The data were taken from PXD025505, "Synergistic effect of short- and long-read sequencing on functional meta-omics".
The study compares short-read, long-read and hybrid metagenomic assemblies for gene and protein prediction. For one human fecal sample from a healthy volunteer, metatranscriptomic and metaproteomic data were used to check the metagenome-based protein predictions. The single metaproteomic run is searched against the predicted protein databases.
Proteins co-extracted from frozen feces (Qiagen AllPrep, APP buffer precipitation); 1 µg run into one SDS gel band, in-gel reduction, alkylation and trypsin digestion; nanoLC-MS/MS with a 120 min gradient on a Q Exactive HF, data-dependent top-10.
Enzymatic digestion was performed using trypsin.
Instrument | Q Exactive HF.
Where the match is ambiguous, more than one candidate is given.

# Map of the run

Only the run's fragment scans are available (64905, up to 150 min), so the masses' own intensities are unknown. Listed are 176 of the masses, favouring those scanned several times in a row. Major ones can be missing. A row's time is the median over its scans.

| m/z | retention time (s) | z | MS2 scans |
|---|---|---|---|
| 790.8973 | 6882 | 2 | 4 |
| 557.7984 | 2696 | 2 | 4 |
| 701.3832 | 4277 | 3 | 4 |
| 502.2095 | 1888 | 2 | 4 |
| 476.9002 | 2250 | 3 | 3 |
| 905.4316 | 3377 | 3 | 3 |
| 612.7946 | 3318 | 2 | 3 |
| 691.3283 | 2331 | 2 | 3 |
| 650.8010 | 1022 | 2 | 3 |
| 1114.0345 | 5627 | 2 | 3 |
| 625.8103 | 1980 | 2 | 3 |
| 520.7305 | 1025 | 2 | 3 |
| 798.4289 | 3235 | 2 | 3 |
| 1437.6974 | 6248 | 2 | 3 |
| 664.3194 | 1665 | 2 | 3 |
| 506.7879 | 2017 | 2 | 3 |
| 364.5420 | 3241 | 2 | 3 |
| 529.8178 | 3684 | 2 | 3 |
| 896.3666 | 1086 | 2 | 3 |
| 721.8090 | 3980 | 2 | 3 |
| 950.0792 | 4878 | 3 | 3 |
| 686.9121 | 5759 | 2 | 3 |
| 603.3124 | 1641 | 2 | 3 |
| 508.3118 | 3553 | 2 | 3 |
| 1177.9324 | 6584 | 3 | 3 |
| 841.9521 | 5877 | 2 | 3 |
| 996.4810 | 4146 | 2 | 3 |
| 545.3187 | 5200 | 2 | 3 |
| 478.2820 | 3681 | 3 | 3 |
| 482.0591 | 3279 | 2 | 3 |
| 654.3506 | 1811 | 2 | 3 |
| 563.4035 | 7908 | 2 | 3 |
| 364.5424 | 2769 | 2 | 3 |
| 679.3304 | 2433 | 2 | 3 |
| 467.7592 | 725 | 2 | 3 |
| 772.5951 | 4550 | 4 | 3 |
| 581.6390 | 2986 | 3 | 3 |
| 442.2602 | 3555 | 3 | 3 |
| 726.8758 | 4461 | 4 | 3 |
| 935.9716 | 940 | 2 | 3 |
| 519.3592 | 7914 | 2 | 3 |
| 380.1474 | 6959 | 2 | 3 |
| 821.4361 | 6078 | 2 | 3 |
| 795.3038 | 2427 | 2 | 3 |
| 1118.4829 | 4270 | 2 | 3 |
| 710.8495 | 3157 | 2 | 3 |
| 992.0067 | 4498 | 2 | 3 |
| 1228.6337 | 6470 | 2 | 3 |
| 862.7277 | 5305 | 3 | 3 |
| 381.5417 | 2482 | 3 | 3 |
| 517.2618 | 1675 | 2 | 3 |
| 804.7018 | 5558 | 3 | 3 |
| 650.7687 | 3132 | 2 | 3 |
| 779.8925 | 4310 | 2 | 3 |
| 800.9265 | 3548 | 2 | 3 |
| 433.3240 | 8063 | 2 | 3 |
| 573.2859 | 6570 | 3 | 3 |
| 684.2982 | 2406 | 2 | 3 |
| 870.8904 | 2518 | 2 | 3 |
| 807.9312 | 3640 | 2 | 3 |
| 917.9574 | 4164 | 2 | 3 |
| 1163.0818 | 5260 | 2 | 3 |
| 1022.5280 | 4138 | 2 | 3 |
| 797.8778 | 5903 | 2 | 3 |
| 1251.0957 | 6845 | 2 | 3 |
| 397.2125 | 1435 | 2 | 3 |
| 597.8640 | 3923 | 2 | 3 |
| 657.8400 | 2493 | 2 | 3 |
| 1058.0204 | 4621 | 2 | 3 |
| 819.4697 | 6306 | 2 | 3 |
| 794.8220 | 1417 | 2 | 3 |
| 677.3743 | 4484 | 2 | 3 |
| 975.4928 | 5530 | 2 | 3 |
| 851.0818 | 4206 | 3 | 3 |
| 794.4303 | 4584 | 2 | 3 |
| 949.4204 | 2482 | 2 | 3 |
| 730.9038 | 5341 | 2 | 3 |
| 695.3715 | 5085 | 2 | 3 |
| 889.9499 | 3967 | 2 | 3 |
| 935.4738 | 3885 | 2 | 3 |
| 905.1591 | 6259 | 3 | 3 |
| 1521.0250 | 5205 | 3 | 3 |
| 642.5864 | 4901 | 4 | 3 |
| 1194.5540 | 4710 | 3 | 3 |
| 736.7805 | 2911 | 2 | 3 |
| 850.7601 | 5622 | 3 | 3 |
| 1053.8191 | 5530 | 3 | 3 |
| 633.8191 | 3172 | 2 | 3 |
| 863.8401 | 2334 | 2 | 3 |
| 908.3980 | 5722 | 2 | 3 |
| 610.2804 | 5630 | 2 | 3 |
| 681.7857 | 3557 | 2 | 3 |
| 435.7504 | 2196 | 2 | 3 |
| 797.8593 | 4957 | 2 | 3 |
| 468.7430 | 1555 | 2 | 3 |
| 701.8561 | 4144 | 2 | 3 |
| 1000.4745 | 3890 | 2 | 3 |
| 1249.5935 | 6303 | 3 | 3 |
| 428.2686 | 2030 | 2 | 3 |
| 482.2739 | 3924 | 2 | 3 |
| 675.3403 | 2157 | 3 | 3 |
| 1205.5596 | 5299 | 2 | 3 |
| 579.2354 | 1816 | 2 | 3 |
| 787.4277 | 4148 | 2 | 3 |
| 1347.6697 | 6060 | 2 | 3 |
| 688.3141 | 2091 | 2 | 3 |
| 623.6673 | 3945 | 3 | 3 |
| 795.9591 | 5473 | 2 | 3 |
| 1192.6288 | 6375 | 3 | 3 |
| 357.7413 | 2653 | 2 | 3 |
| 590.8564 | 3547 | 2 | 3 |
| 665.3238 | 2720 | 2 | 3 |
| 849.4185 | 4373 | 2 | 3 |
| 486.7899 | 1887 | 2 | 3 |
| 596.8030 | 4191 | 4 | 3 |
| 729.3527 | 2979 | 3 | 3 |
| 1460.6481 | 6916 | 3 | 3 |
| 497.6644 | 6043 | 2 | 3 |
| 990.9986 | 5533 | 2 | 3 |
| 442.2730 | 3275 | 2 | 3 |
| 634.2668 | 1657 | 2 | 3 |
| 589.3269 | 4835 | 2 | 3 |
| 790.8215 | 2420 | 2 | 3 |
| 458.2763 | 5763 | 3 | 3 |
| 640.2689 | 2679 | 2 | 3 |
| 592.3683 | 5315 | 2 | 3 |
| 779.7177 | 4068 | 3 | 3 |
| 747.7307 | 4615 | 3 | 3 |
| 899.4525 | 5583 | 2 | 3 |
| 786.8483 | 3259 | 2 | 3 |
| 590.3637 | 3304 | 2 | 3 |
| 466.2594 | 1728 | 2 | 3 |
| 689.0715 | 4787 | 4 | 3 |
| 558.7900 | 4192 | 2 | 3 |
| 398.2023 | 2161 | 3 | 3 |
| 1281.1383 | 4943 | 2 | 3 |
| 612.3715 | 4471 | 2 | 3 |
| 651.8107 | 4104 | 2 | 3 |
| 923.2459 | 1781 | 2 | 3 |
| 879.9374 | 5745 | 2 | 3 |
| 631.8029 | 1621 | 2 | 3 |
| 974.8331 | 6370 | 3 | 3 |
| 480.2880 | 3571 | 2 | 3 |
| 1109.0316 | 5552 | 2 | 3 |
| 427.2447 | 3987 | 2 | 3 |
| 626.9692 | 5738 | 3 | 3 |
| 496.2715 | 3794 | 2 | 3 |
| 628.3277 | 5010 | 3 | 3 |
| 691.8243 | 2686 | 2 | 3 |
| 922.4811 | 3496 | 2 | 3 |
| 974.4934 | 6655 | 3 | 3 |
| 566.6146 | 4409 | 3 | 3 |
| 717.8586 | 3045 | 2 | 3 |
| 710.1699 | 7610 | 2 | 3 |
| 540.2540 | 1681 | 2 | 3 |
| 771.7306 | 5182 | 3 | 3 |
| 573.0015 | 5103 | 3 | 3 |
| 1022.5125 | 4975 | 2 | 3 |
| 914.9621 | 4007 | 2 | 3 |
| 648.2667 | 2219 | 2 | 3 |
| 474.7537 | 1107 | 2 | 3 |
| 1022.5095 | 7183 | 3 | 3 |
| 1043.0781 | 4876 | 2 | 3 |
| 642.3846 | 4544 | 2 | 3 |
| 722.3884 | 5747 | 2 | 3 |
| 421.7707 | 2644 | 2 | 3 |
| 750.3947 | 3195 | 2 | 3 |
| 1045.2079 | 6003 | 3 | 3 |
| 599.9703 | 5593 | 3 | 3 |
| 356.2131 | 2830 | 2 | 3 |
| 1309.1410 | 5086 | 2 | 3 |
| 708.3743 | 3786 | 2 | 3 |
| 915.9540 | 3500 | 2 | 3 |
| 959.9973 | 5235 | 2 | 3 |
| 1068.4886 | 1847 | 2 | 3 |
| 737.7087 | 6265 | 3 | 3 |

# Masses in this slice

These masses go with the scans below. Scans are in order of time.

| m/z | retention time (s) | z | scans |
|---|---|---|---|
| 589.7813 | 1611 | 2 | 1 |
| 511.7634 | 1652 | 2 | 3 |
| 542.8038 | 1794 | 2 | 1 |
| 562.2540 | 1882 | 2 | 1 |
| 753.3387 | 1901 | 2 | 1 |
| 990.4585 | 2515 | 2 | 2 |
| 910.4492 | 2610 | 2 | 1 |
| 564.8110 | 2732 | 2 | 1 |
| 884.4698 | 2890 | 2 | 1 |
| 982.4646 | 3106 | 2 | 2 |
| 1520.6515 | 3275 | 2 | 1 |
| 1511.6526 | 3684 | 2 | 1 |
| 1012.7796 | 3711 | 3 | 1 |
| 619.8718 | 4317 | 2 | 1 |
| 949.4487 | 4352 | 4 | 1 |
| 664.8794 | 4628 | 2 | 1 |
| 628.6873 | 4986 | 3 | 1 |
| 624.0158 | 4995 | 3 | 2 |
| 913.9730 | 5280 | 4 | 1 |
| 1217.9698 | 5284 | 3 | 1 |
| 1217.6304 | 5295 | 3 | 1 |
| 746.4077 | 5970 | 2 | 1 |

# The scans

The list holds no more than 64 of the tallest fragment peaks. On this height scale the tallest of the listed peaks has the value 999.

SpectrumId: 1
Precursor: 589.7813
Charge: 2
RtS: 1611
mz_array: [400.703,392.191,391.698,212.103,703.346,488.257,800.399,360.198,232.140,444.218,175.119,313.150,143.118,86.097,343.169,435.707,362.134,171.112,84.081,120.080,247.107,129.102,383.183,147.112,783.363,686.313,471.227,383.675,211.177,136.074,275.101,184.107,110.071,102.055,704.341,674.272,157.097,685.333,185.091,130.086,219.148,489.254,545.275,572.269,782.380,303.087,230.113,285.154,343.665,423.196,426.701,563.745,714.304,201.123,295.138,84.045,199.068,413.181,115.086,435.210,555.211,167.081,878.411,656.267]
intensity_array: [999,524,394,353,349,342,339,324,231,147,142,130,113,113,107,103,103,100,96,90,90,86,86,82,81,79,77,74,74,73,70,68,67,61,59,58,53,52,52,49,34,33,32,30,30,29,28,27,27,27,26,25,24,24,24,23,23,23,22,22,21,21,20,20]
Possible sequences:
1) QYSPNTQQGR 0.99
Explained peaks:
400.703 → y7++
392.191 → y7-NH3++
391.698 → y7-H2O++
212.103 → PN internal
703.346 → y6
488.257 → y4
800.399 → y7
360.198 → y3
232.140 → y2
444.218 → y8++
175.119 → y1
313.150 → PNT internal
343.169 → y3-NH3
435.707 → y8-NH3++
362.134 → b3-NH3
471.227 → y4-NH3
136.074 → Imm-Y
275.101 → b2-NH3
184.107 → PN-CO internal
674.272 → b6-NH3
157.097 → SP-CO internal
685.333 → y6-H2O
185.091 → SP internal
230.113 → TQ internal
343.665 → y6-NH3++
295.138 → PNT-H2O internal
84.045 → Imm-Q-NH3
435.210 → y8-H2O++
167.081 → SP-H2O internal

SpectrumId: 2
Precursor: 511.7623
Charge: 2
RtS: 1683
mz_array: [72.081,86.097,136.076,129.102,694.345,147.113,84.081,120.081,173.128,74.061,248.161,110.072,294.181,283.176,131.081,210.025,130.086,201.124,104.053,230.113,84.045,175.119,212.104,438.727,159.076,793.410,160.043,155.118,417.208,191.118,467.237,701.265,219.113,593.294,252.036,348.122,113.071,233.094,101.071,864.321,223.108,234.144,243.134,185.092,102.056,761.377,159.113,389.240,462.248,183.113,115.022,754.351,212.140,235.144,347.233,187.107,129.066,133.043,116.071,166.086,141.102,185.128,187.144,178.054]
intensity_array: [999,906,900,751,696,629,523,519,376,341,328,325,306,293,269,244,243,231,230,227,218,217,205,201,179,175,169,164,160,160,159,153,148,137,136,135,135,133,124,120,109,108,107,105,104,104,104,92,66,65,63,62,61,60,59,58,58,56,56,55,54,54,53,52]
Possible sequences:
1) AGTVTMDVTK 0.99
Explained peaks:
72.081 → Imm-V
129.102 → y1-H2O
694.345 → y6
147.113 → y1
84.081 → Imm-K-NH3
74.061 → Imm-T
248.161 → y2
130.086 → y1-NH3
104.053 → Imm-M
230.113 → b3
212.104 → b3-H2O
438.727 → y8-H2O++
793.410 → y7
467.237 → y9-H2O++
593.294 → y5
348.122 → TMD internal
101.071 → a2
462.248 → y4
347.233 → y3
129.066 → b2

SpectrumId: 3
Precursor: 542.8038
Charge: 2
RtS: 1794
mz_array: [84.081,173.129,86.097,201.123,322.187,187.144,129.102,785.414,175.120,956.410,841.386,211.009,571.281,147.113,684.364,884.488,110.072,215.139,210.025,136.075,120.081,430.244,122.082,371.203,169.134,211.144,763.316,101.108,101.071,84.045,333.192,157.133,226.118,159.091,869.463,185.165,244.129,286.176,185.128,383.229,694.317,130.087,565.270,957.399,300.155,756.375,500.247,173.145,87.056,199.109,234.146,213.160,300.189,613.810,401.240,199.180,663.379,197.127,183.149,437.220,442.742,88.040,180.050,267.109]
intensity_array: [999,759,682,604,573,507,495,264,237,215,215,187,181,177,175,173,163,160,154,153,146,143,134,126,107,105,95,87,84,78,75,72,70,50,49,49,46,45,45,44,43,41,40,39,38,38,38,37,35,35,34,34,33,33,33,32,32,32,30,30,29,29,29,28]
Possible sequences:
1) SLVTIAEHSK 0.99
Explained peaks:
84.081 → Imm-K-NH3
173.129 → a2
86.097 → Imm-L/I
201.123 → b2
129.102 → y1-H2O
785.414 → y7
571.281 → y5
147.113 → y1
684.364 → y6
884.488 → y8
110.072 → Imm-H
371.203 → y3
101.108 → Imm-K
84.045 → Imm-E-H2O
286.176 → TIA internal
383.229 → b4-H2O
130.087 → y1-NH3
500.247 → y4
234.146 → y2
300.189 → b3
401.240 → b4
442.742 → y8++

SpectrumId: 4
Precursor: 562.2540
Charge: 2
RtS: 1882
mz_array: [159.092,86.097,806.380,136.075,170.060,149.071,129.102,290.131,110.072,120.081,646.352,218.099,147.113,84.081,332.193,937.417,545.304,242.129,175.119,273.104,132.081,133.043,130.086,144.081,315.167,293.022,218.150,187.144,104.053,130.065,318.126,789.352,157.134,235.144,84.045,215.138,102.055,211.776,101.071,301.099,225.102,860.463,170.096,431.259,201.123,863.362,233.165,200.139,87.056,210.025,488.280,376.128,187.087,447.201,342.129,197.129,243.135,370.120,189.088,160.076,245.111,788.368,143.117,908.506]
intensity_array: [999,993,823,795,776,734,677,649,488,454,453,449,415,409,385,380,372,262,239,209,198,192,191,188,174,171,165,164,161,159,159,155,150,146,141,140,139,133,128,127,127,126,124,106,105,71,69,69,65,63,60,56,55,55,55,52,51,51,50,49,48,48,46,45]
Possible sequences:
1) WMC(+57.02)TGGVNAK 0.99
Explained peaks:
159.092 → Imm-W
806.380 → y8
129.102 → y1-H2O
290.131 → a2
646.352 → y7
147.113 → y1
84.081 → Imm-K-NH3
332.193 → y3
937.417 → y9
545.304 → y6
133.043 → Imm-C(cam)
130.086 → y1-NH3
315.167 → y3-NH3
218.150 → y2
104.053 → Imm-M
318.126 → b2
789.352 → y8-NH3
431.259 → y4
201.123 → y2-NH3
200.139 → y2-H2O
87.056 → Imm-N
488.280 → y5
376.128 → C(+57.02)TGG internal
788.368 → y8-H2O

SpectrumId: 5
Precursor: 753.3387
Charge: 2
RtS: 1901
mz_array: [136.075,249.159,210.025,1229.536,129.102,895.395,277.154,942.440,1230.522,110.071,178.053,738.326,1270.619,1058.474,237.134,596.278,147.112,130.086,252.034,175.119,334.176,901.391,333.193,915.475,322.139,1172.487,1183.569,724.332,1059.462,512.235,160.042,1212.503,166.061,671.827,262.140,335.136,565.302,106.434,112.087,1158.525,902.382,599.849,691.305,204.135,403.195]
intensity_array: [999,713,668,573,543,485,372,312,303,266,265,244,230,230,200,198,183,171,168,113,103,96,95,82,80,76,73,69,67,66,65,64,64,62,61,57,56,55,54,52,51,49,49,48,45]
Possible sequences:
1) IYGNYGNQGSNYR 0.90
Explained peaks:
136.075 → Imm-Y
249.159 → a2
1229.536 → y11
895.395 → y8
277.154 → b2
1058.474 → y9
596.278 → y5
175.119 → y1
334.176 → b3
1172.487 → y10
724.332 → y6
1212.503 → y11-NH3
335.136 → YGN internal
112.087 → Imm-R-NH3

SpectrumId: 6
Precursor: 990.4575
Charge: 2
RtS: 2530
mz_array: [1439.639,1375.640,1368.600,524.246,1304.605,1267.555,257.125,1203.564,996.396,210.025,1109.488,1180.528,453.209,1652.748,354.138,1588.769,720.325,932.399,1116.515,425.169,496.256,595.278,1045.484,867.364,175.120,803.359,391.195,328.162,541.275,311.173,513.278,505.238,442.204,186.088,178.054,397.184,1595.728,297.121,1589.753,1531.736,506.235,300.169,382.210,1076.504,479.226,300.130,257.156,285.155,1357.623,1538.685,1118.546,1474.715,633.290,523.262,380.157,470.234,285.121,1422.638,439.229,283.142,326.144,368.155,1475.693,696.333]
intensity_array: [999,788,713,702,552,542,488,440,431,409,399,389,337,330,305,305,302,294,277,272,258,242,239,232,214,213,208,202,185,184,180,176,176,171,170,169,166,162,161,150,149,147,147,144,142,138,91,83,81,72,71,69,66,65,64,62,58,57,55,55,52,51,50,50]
Possible sequences:
1) AANAGGVATSALEM(+15.99)SQNSER 0.99
Explained peaks:
1439.639 → y13
1375.640 → y13-CH4SO
1368.600 → y12
524.246 → b7-NH3
1304.605 → y12-CH4SO
1267.555 → y11
257.125 → b3
1203.564 → y11-CH4SO
996.396 → y8
1109.488 → y9
1180.528 → y10
1652.748 → y16
720.325 → y6
932.399 → y8-CH4SO
595.278 → b8-NH3
1045.484 → y9-CH4SO
867.364 → y7
175.120 → y1
803.359 → y7-CH4SO
391.195 → y3
328.162 → b4
541.275 → b7
513.278 → a7
505.238 → y4
442.204 → b6
186.088 → AN internal
1595.728 → y15
1589.753 → b17
1531.736 → y15-CH4SO
300.169 → a4
300.130 → NAGG internal
285.155 → AGGV internal
1538.685 → y14
1474.715 → y14-CH4SO
633.290 → y5
523.262 → b7-H2O
1422.638 → y13-NH3
368.155 → b5-NH3
1475.693 → b16
696.333 → b9-NH3

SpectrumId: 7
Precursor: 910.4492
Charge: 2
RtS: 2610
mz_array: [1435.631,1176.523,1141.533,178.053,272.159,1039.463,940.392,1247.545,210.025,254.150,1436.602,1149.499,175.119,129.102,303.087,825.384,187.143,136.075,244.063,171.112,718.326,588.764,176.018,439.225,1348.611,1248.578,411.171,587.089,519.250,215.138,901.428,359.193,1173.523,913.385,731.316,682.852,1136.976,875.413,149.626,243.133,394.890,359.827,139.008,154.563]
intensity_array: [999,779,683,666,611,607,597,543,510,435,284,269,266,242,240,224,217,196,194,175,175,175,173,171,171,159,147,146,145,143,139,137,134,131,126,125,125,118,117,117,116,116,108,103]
Possible sequences: none found

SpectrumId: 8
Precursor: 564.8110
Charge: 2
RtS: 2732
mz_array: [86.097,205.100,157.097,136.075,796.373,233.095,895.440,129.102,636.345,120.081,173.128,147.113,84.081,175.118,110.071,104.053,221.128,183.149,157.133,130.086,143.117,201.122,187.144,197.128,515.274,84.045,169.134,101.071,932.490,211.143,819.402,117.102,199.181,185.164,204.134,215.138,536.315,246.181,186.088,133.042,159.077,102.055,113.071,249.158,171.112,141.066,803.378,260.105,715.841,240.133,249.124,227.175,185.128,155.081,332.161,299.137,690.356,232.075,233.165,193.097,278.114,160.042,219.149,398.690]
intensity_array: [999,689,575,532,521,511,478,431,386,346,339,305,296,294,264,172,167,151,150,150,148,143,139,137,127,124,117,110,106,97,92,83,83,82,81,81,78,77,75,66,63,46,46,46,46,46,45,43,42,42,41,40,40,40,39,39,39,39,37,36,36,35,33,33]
Possible sequences:
1) VPLEDVTEVK 0.99
Explained peaks:
86.097 → Imm-L/I
129.102 → y1-H2O
147.113 → y1
84.081 → Imm-K-NH3
130.086 → y1-NH3
197.128 → b2
515.274 → y9++
84.045 → Imm-E-H2O
169.134 → a2
932.490 → y8
819.402 → y7
246.181 → y2
102.055 → Imm-E
690.356 → y6

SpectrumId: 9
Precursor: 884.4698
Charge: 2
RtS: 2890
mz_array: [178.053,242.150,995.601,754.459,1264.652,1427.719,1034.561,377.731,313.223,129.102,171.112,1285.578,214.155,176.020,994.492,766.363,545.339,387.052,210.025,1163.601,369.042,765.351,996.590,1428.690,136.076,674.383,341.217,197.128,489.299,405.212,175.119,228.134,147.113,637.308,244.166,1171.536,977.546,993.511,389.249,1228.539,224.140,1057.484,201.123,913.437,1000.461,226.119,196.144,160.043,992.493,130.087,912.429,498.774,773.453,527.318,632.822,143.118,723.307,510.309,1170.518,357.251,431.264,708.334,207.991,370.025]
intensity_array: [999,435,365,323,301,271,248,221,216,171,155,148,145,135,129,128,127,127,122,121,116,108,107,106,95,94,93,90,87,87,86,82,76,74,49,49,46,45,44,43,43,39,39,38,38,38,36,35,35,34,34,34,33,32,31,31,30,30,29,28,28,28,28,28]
Possible sequences:
1) LGAVYTEGGFVEGVNKK 0.99
Explained peaks:
242.150 → b3
1264.652 → y12
1427.719 → y13
1034.561 → y10
313.223 → a4
129.102 → y1-H2O
171.112 → b2
214.155 → a3
545.339 → y5
1163.601 → y11
136.076 → Imm-Y
674.383 → y6
341.217 → b4
228.134 → GAV internal
147.113 → y1
977.546 → y9
389.249 → y3
224.140 → b3-H2O
130.087 → y1-NH3
773.453 → y7
143.118 → a2

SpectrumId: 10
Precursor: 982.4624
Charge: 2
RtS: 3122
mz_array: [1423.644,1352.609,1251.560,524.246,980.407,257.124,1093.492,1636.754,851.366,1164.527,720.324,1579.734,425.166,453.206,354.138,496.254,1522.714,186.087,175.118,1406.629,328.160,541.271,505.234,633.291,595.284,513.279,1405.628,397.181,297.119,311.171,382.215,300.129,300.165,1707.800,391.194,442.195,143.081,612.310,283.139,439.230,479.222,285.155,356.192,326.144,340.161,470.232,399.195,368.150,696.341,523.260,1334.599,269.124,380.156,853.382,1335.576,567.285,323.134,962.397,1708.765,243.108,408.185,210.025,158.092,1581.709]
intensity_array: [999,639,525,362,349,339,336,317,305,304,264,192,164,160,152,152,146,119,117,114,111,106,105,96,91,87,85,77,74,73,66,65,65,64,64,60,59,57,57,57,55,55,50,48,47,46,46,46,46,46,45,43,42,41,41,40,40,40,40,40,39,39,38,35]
Against scan 6, this peptide measures about 15.99 Da lighter. Recurring here: that scan's b3, b4, b7, y1, y3, y4, y5 and y6. Shifted by that mass: scan 6's y7 to 851.366, y8 to 980.407, y9 to 1093.492, y10 to 1164.527, y11 to 1251.560.
Possible sequences:
1) AANAGGVATSALEMSQNSER 0.99
Explained peaks:
1423.644 → y13
1352.609 → y12
1251.560 → y11
524.246 → b7-NH3
980.407 → y8
257.124 → b3
1093.492 → y9
1636.754 → y16
851.366 → y7
1164.527 → y10
720.324 → y6
1579.734 → y15
1522.714 → y14
186.087 → AN internal
175.118 → y1
1406.629 → y13-NH3
328.160 → b4
541.271 → b7
505.234 → y4
633.291 → y5
595.284 → b8-NH3
513.279 → a7
1405.628 → y13-H2O
300.129 → NAGG internal
300.165 → a4
1707.800 → y17
391.194 → y3
143.081 → b2
612.310 → b8
285.155 → AGGV internal
523.260 → b7-H2O
1334.599 → y12-H2O
1335.576 → y12-NH3
962.397 → y8-H2O
243.108 → QN internal
158.092 → y1-NH3

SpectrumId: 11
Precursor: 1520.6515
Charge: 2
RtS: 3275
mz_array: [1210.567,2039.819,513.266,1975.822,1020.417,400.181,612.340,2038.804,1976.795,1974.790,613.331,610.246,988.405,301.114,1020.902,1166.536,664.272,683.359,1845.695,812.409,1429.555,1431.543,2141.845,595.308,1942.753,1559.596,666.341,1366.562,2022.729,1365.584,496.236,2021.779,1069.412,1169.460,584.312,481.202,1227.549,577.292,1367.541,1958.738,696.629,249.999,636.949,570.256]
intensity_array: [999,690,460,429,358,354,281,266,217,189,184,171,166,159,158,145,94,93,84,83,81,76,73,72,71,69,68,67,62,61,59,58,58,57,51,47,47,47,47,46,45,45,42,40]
Possible sequences:
1) NADVLVAESTPPGN(+0.98)DEPYTEQM(+15.99)GNC(+57.02)GEK selected as M+1 0.65
2) NADVLVAESTPPGNDEPYTEQM(+15.99)GNC(+57.02)GEK selected as M+2 0.20
Explained peaks for the first candidate:
2039.819 → y18
513.266 → b5
1020.417 → y18++
400.181 → b4
612.340 → b6
988.405 → y18-CH4SO++
301.114 → b3
664.272 → y6
683.359 → b7
1845.695 → y16
812.409 → b8
1429.555 → y12
595.308 → b6-NH3
1942.753 → y17
666.341 → b7-NH3
2022.729 → y18-NH3
496.236 → b5-NH3
2021.779 → y18-H2O
1169.460 → y10

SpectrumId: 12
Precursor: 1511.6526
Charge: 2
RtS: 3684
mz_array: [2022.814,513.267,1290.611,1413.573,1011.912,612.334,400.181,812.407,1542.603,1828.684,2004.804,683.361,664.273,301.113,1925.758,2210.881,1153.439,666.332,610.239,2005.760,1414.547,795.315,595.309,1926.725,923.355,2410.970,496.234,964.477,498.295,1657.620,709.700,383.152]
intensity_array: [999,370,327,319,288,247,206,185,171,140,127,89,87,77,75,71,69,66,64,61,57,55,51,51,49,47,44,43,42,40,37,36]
Possible sequences:
1) NADVLVAESTPPGNDEPYTEQMGNC(+57.02)GEK 0.99
Explained peaks:
2022.814 → y18
513.267 → b5
1413.573 → y12
1011.912 → y18++
612.334 → b6
400.181 → b4
812.407 → b8
1542.603 → y13
1828.684 → y16
2004.804 → y18-H2O
683.361 → b7
664.273 → y6
301.113 → b3
1925.758 → y17
2210.881 → y20
1153.439 → y10
2005.760 → y18-NH3
795.315 → y7
595.309 → b6-NH3
923.355 → y8
2410.970 → y22
496.234 → b5-NH3
1657.620 → y14
383.152 → b4-NH3

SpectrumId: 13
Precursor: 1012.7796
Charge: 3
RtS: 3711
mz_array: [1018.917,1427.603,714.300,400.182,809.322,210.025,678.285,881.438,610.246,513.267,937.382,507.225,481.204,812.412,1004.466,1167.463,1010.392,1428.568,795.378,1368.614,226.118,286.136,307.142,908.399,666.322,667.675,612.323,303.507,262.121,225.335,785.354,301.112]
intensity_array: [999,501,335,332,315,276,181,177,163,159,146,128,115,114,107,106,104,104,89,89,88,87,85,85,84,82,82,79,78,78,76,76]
Possible sequences:
1) NADVLVAESTPPGNDEPYTEQMGNC(+57.02)GE(+14.02)K 0.40
Explained peaks:
1018.917 → y18++
1427.603 → y12
714.300 → y12++
400.182 → b4
809.322 → y7
678.285 → y6
881.438 → b9-H2O
610.246 → PPGNDE internal
513.267 → b5
937.382 → y8
507.225 → y4
481.204 → PPGND internal
812.412 → b8
1167.463 → y10
1010.392 → y18-NH3++
795.378 → b8-NH3
1368.614 → y25++
301.112 → b3

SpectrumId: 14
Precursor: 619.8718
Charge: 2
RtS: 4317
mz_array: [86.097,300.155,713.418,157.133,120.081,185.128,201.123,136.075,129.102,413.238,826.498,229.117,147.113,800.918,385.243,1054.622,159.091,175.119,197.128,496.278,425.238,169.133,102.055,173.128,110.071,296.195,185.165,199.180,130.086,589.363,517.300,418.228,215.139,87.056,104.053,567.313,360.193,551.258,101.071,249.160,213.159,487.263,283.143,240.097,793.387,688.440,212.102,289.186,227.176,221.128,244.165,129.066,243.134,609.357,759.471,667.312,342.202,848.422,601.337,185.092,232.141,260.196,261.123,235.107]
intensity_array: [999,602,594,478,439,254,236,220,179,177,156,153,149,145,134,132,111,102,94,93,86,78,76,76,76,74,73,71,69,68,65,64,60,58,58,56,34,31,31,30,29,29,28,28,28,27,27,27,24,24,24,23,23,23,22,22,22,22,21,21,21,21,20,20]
Possible sequences:
1) AIDIIPVVEAAK 0.99
Explained peaks:
86.097 → Imm-L/I
300.155 → b3
713.418 → y7
157.133 → a2
185.128 → b2
201.123 → y2-NH3
129.102 → y1-H2O
413.238 → b4
826.498 → y8
229.117 → ID internal
147.113 → y1
385.243 → a4
1054.622 → y10
197.128 → PV internal
496.278 → PVVEA internal
425.238 → PVVE internal
169.133 → PV-CO internal
102.055 → Imm-E
296.195 → PVV internal
199.180 → II-CO internal
130.086 → y1-NH3
517.300 → y5
418.228 → y4
567.313 → PVVEAA internal
289.186 → y3
227.176 → II internal
342.202 → IDI internal

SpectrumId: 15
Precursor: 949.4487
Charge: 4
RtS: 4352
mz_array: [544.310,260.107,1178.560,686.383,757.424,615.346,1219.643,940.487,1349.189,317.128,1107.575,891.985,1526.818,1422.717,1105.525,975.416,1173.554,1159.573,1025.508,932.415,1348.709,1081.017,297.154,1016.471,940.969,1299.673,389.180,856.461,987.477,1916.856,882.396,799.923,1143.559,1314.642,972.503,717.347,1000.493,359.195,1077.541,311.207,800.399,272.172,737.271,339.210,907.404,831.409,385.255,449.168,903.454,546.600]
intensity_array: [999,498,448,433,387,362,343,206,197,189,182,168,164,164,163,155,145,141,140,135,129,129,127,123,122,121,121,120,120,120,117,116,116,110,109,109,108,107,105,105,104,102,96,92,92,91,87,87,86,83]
Possible sequences:
1) C(+57.02)VGC(+57.02)NQC(+57.02)AFVC(+57.02)SHATIRPFQ(+0.98)LTADELAAAPAQTK selected as M+1 0.80
2) C(+57.02)VGC(+57.02)NQC(+57.02)AFVC(+57.02)SHATIRPFQLTADELAAAPAQTK selected as M+2 0.05
Explained peaks for the first candidate:
544.310 → y5
260.107 → b2
686.383 → y7
757.424 → y8
615.346 → y6
1219.643 → y23++
1349.189 → y25++
317.128 → b3
1107.575 → y21++
1422.717 → y26++
975.416 → b25+++
932.415 → b24+++
297.154 → PAQ internal
1299.673 → y24++
972.503 → y27+++
359.195 → y3-NH3

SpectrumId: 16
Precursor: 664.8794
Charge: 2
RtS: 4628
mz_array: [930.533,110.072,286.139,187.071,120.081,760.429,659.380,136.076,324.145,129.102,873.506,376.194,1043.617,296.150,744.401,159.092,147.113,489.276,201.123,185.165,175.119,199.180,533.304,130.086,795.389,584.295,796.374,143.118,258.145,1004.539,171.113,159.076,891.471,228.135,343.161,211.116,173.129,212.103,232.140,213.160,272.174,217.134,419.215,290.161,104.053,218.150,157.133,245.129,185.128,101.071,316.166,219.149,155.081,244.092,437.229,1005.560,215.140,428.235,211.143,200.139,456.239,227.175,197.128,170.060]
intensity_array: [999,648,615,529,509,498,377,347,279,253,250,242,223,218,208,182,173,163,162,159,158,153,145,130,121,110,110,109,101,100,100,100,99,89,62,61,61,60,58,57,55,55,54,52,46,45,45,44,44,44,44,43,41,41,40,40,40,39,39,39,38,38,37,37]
Possible sequences:
1) GEVIGLTGLLGSGR 0.99
Explained peaks:
930.533 → y10
286.139 → b3
187.071 → b2
760.429 → y8
659.380 → y7
873.506 → y9
376.194 → y4
1043.617 → y11
489.276 → y5
185.165 → VI-CO internal
175.119 → y1
199.180 → LL-CO internal
143.118 → IG-CO internal
258.145 → a3
171.113 → IG internal
159.076 → a2
232.140 → y2
213.160 → VI internal
215.140 → LT internal
456.239 → b5
227.175 → LL internal
197.128 → LT-H2O internal
Further peaks fit a co-eluting peptide: HWLFPNPFAAK (2+, m/z 664.35): y1 147.113, y2 218.150, b2 324.145, b3 437.229, y5 533.304, b4 584.295, y7 744.401, b6 795.389, y8 891.471

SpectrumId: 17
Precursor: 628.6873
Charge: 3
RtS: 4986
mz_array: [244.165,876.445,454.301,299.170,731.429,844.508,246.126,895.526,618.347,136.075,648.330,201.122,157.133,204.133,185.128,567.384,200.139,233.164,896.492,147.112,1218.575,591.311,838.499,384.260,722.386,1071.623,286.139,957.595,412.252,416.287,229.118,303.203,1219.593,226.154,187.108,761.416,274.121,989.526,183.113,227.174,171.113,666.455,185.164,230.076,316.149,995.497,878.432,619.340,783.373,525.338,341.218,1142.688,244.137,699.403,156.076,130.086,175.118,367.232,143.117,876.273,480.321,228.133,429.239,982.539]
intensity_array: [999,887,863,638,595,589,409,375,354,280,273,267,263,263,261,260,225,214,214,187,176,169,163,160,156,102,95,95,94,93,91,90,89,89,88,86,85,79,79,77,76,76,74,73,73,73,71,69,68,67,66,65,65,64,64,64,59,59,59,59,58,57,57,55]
Possible sequences:
1) K(+14.02)GDLYGIDLGGDVIPLPK 0.65
2) KGD(+14.02)LYGIDLGGDVIPLPK 0.20
Explained peaks for the first candidate:
244.165 → y2
876.445 → b8
454.301 → y4
895.526 → y9
136.075 → Imm-Y
648.330 → b6
201.122 → DL-CO internal
567.384 → y5
200.139 → b2
147.112 → y1
591.311 → b5
838.499 → y8
286.139 → GDL internal
229.118 → DL internal
226.154 → y2-H2O
761.416 → b7
989.526 → b9
183.113 → b2-NH3
171.113 → GI internal
666.455 → y6
230.076 → GGD internal
130.086 → y1-NH3
143.117 → GI-CO internal
228.133 → LGG internal

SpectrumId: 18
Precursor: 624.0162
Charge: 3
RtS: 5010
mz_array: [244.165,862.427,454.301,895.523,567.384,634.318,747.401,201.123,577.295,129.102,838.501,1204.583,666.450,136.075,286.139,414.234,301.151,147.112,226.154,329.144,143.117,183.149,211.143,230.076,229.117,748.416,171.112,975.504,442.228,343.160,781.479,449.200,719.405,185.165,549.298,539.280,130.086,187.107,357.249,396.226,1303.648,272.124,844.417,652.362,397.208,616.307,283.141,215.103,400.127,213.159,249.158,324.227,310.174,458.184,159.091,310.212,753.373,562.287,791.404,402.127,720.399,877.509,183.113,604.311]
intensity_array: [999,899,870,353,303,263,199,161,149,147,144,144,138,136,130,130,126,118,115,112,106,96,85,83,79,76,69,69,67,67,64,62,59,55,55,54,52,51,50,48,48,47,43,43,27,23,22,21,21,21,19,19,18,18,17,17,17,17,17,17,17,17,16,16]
Possible sequences:
1) KGDLYGIDLGGDVIPLPK 0.99
Explained peaks:
244.165 → y2
862.427 → b8
454.301 → y4
895.523 → y9
567.384 → y5
634.318 → b6
747.401 → b7
201.123 → DL-CO internal
577.295 → b5
129.102 → y1-H2O
838.501 → y8
1204.583 → b12
666.450 → y6
136.075 → Imm-Y
286.139 → GDL internal
414.234 → b4
301.151 → b3
147.112 → y1
226.154 → y2-H2O
329.144 → GGDV internal
143.117 → GI-CO internal
183.149 → IP-CO internal
211.143 → IP internal
230.076 → GGD internal
229.117 → DL internal
171.112 → GI internal
975.504 → b9
343.160 → DLGG internal
781.479 → y7
449.200 → GDLY internal
719.405 → a7
185.165 → VI-CO internal
549.298 → a5
130.086 → y1-NH3
187.107 → DV-CO internal
357.249 → y3
396.226 → b4-H2O
1303.648 → b13
272.124 → GDV internal
844.417 → b8-H2O
397.208 → b4-NH3
616.307 → b6-H2O
283.141 → b3-H2O
215.103 → DV internal
213.159 → VI internal
324.227 → IPL internal
310.212 → VIP internal
877.509 → y9-H2O

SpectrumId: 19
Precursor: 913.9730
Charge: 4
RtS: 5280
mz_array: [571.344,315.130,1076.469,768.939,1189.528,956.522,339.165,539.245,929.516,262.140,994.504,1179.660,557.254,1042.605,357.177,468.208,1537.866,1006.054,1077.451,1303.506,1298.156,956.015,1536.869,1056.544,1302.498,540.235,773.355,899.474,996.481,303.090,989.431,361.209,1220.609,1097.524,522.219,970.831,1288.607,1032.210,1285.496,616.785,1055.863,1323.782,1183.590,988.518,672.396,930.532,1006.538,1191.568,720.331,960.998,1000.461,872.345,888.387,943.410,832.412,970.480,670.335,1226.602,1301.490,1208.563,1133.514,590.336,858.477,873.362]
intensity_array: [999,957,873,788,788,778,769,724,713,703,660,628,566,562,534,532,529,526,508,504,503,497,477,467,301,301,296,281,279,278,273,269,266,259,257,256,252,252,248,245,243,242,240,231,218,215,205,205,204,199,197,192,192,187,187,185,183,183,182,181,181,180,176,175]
Possible sequences:
1) ELNEALAADKPNC(+57.02)DVVIC(+57.02)TPFIHLASVTPIVDK selected as M+3 0.85
Explained peaks:
571.344 → y5
315.130 → NEA internal
768.939 → y14++
956.522 → y17++ 13C
339.165 → b3-H2O
539.245 → b5-H2O
929.516 → y9
262.140 → y2
1179.660 → y11
557.254 → b5
1042.605 → y10
357.177 → b3
468.208 → b4-H2O
1537.866 → y14 13C
1298.156 → y23++
956.015 → y17++
1536.869 → y14
540.235 → b5-NH3
899.474 → y16++
361.209 → y3
1097.524 → b20-NH3++
1183.590 → y21-H2O++
672.396 → y6
970.480 → y26+++
670.335 → b6
590.336 → y11++
858.477 → y8

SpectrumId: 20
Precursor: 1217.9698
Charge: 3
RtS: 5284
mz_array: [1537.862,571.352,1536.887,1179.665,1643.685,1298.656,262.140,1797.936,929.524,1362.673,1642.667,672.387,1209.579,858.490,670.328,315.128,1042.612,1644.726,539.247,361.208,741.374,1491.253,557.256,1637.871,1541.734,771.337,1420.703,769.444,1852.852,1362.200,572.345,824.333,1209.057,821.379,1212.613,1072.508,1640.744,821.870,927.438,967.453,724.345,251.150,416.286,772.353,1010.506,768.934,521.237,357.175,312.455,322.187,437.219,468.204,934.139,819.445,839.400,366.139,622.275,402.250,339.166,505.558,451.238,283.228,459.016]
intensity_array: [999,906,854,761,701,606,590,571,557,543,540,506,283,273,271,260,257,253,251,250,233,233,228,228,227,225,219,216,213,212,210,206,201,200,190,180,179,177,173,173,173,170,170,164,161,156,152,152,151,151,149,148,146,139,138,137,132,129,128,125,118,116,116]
Possible sequences:
1) ELNEALAADKPN(+0.98)C(+57.02)DVVIC(+57.02)TPFIHLASVTPIVDK selected as M+1 0.65
2) ELNEALAADKPNC(+57.02)DVVIC(+57.02)TPFIHLASVTPIVDK selected as M+2 0.25
Explained peaks for the first candidate:
571.352 → y5
1536.887 → y14
1179.665 → y11
1298.656 → y23++
262.140 → y2
1797.936 → y16
929.524 → y9
672.387 → y6
858.490 → y8
670.328 → b6
315.128 → NEA internal
1042.612 → y10
539.247 → b5-H2O
361.208 → y3
741.374 → b7
1491.253 → y27++
557.256 → b5
821.379 → b15++
927.438 → b9
724.345 → b7-NH3
251.150 → IH internal
768.934 → y14++
357.175 → b3
322.187 → HLA internal
468.204 → b4-H2O
339.166 → b3-H2O

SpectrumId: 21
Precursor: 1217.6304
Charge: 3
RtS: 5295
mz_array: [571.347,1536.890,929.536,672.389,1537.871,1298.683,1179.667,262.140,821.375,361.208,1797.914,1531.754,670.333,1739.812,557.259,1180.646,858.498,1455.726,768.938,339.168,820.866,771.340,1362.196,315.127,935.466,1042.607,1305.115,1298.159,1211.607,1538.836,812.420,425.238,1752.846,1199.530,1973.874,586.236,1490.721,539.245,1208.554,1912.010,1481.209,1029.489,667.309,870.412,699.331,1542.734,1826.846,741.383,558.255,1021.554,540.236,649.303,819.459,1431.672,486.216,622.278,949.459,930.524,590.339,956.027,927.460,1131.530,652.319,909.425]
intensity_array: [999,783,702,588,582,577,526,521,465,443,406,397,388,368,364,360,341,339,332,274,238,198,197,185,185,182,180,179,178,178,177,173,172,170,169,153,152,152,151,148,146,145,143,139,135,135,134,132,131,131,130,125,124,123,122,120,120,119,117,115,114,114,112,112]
Possible sequences:
1) ELNEALAADKPNC(+57.02)DVVIC(+57.02)TPFIHLASVTPIVDK selected as M+1 0.99
Explained peaks:
571.347 → y5
1536.890 → y14
929.536 → y9
672.389 → y6
1179.667 → y11
262.140 → y2
821.375 → b15++ 13C
361.208 → y3
1797.914 → y16
1531.754 → b28-NH3++
670.333 → b6
1739.812 → b16
557.259 → b5
858.498 → y8
768.938 → y14++
339.168 → b3-H2O
820.866 → b15++
771.340 → b14++
1362.196 → y24++
315.127 → NEA internal
1042.607 → y10
1298.159 → y23++
1211.607 → precursor-NH3+++
812.420 → b8
425.238 → PIVD internal
539.245 → b5-H2O
1481.209 → b27-NH3++
870.412 → b16++
741.383 → b7
540.236 → b5-NH3
819.459 → y15++
1431.672 → b26-NH3++
486.216 → b4
590.339 → y11++
956.027 → y17++
927.460 → b9
652.319 → b6-H2O
909.425 → b9-H2O

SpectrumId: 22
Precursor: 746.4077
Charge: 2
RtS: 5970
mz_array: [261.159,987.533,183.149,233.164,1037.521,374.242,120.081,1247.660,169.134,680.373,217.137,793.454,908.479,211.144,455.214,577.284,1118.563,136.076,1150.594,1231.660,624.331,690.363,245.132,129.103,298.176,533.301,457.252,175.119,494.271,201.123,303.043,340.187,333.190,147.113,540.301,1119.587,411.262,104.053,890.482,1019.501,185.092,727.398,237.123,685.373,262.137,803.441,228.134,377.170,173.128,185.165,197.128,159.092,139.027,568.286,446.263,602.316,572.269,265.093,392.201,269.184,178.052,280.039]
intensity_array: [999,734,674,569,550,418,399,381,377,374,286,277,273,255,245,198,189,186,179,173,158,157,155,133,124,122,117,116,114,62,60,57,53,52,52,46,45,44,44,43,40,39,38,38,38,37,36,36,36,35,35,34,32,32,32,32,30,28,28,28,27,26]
Possible sequences:
1) LFLMPSIISLDDK 0.99
Explained peaks:
261.159 → b2
987.533 → y9
233.164 → a2
374.242 → b3
120.081 → Imm-F
217.137 → LM-CO internal
577.284 → y5
1118.563 → y10
1231.660 → y11
690.363 → y6
245.132 → LM internal
129.103 → y1-H2O
298.176 → PSI internal
494.271 → y9++
201.123 → SI internal
147.113 → y1
411.262 → PSII internal
104.053 → Imm-M
890.482 → y8
185.092 → PS internal
262.137 → y2
803.441 → y7
377.170 → y3
173.128 → SI-CO internal
392.201 → FLM internal

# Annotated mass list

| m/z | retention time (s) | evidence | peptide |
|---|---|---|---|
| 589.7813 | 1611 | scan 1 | QYSPNTQQGR |
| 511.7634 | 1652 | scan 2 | AGTVTMDVTK |
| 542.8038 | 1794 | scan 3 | SLVTIAEHSK |
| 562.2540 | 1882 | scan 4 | WMC(+57.02)TGGVNAK |
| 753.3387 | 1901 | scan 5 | IYGNYGNQGSNYR |
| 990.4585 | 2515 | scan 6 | AANAGGVATSALEM(+15.99)SQNSER |
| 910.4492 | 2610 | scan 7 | no label |
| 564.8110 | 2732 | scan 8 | VPLEDVTEVK |
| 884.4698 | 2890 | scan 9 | LGAVYTEGGFVEGVNKK |
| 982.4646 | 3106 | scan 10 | AANAGGVATSALEMSQNSER |
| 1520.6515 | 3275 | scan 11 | NADVLVAESTPPGN(+0.98)DEPYTEQM(+15.99)GNC(+57.02)GEK selected as M+1 (uncertain) |
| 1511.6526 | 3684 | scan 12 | NADVLVAESTPPGNDEPYTEQMGNC(+57.02)GEK |
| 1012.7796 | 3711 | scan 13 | NADVLVAESTPPGNDEPYTEQMGNC(+57.02)GE(+14.02)K (only a guess) |
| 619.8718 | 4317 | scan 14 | AIDIIPVVEAAK |
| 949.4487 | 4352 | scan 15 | C(+57.02)VGC(+57.02)NQC(+57.02)AFVC(+57.02)SHATIRPFQ(+0.98)LTADELAAAPAQTK selected as M+1 (uncertain) |
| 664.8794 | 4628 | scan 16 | GEVIGLTGLLGSGR |
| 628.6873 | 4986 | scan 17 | K(+14.02)GDLYGIDLGGDVIPLPK (site uncertain) |
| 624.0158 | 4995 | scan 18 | KGDLYGIDLGGDVIPLPK |
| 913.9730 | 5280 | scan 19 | ELNEALAADKPNC(+57.02)DVVIC(+57.02)TPFIHLASVTPIVDK selected as M+3 |
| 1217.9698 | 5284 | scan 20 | ELNEALAADKPN(+0.98)C(+57.02)DVVIC(+57.02)TPFIHLASVTPIVDK selected as M+1 (uncertain) |
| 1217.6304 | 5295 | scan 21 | ELNEALAADKPNC(+57.02)DVVIC(+57.02)TPFIHLASVTPIVDK selected as M+1 |
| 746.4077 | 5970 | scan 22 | LFLMPSIISLDDK |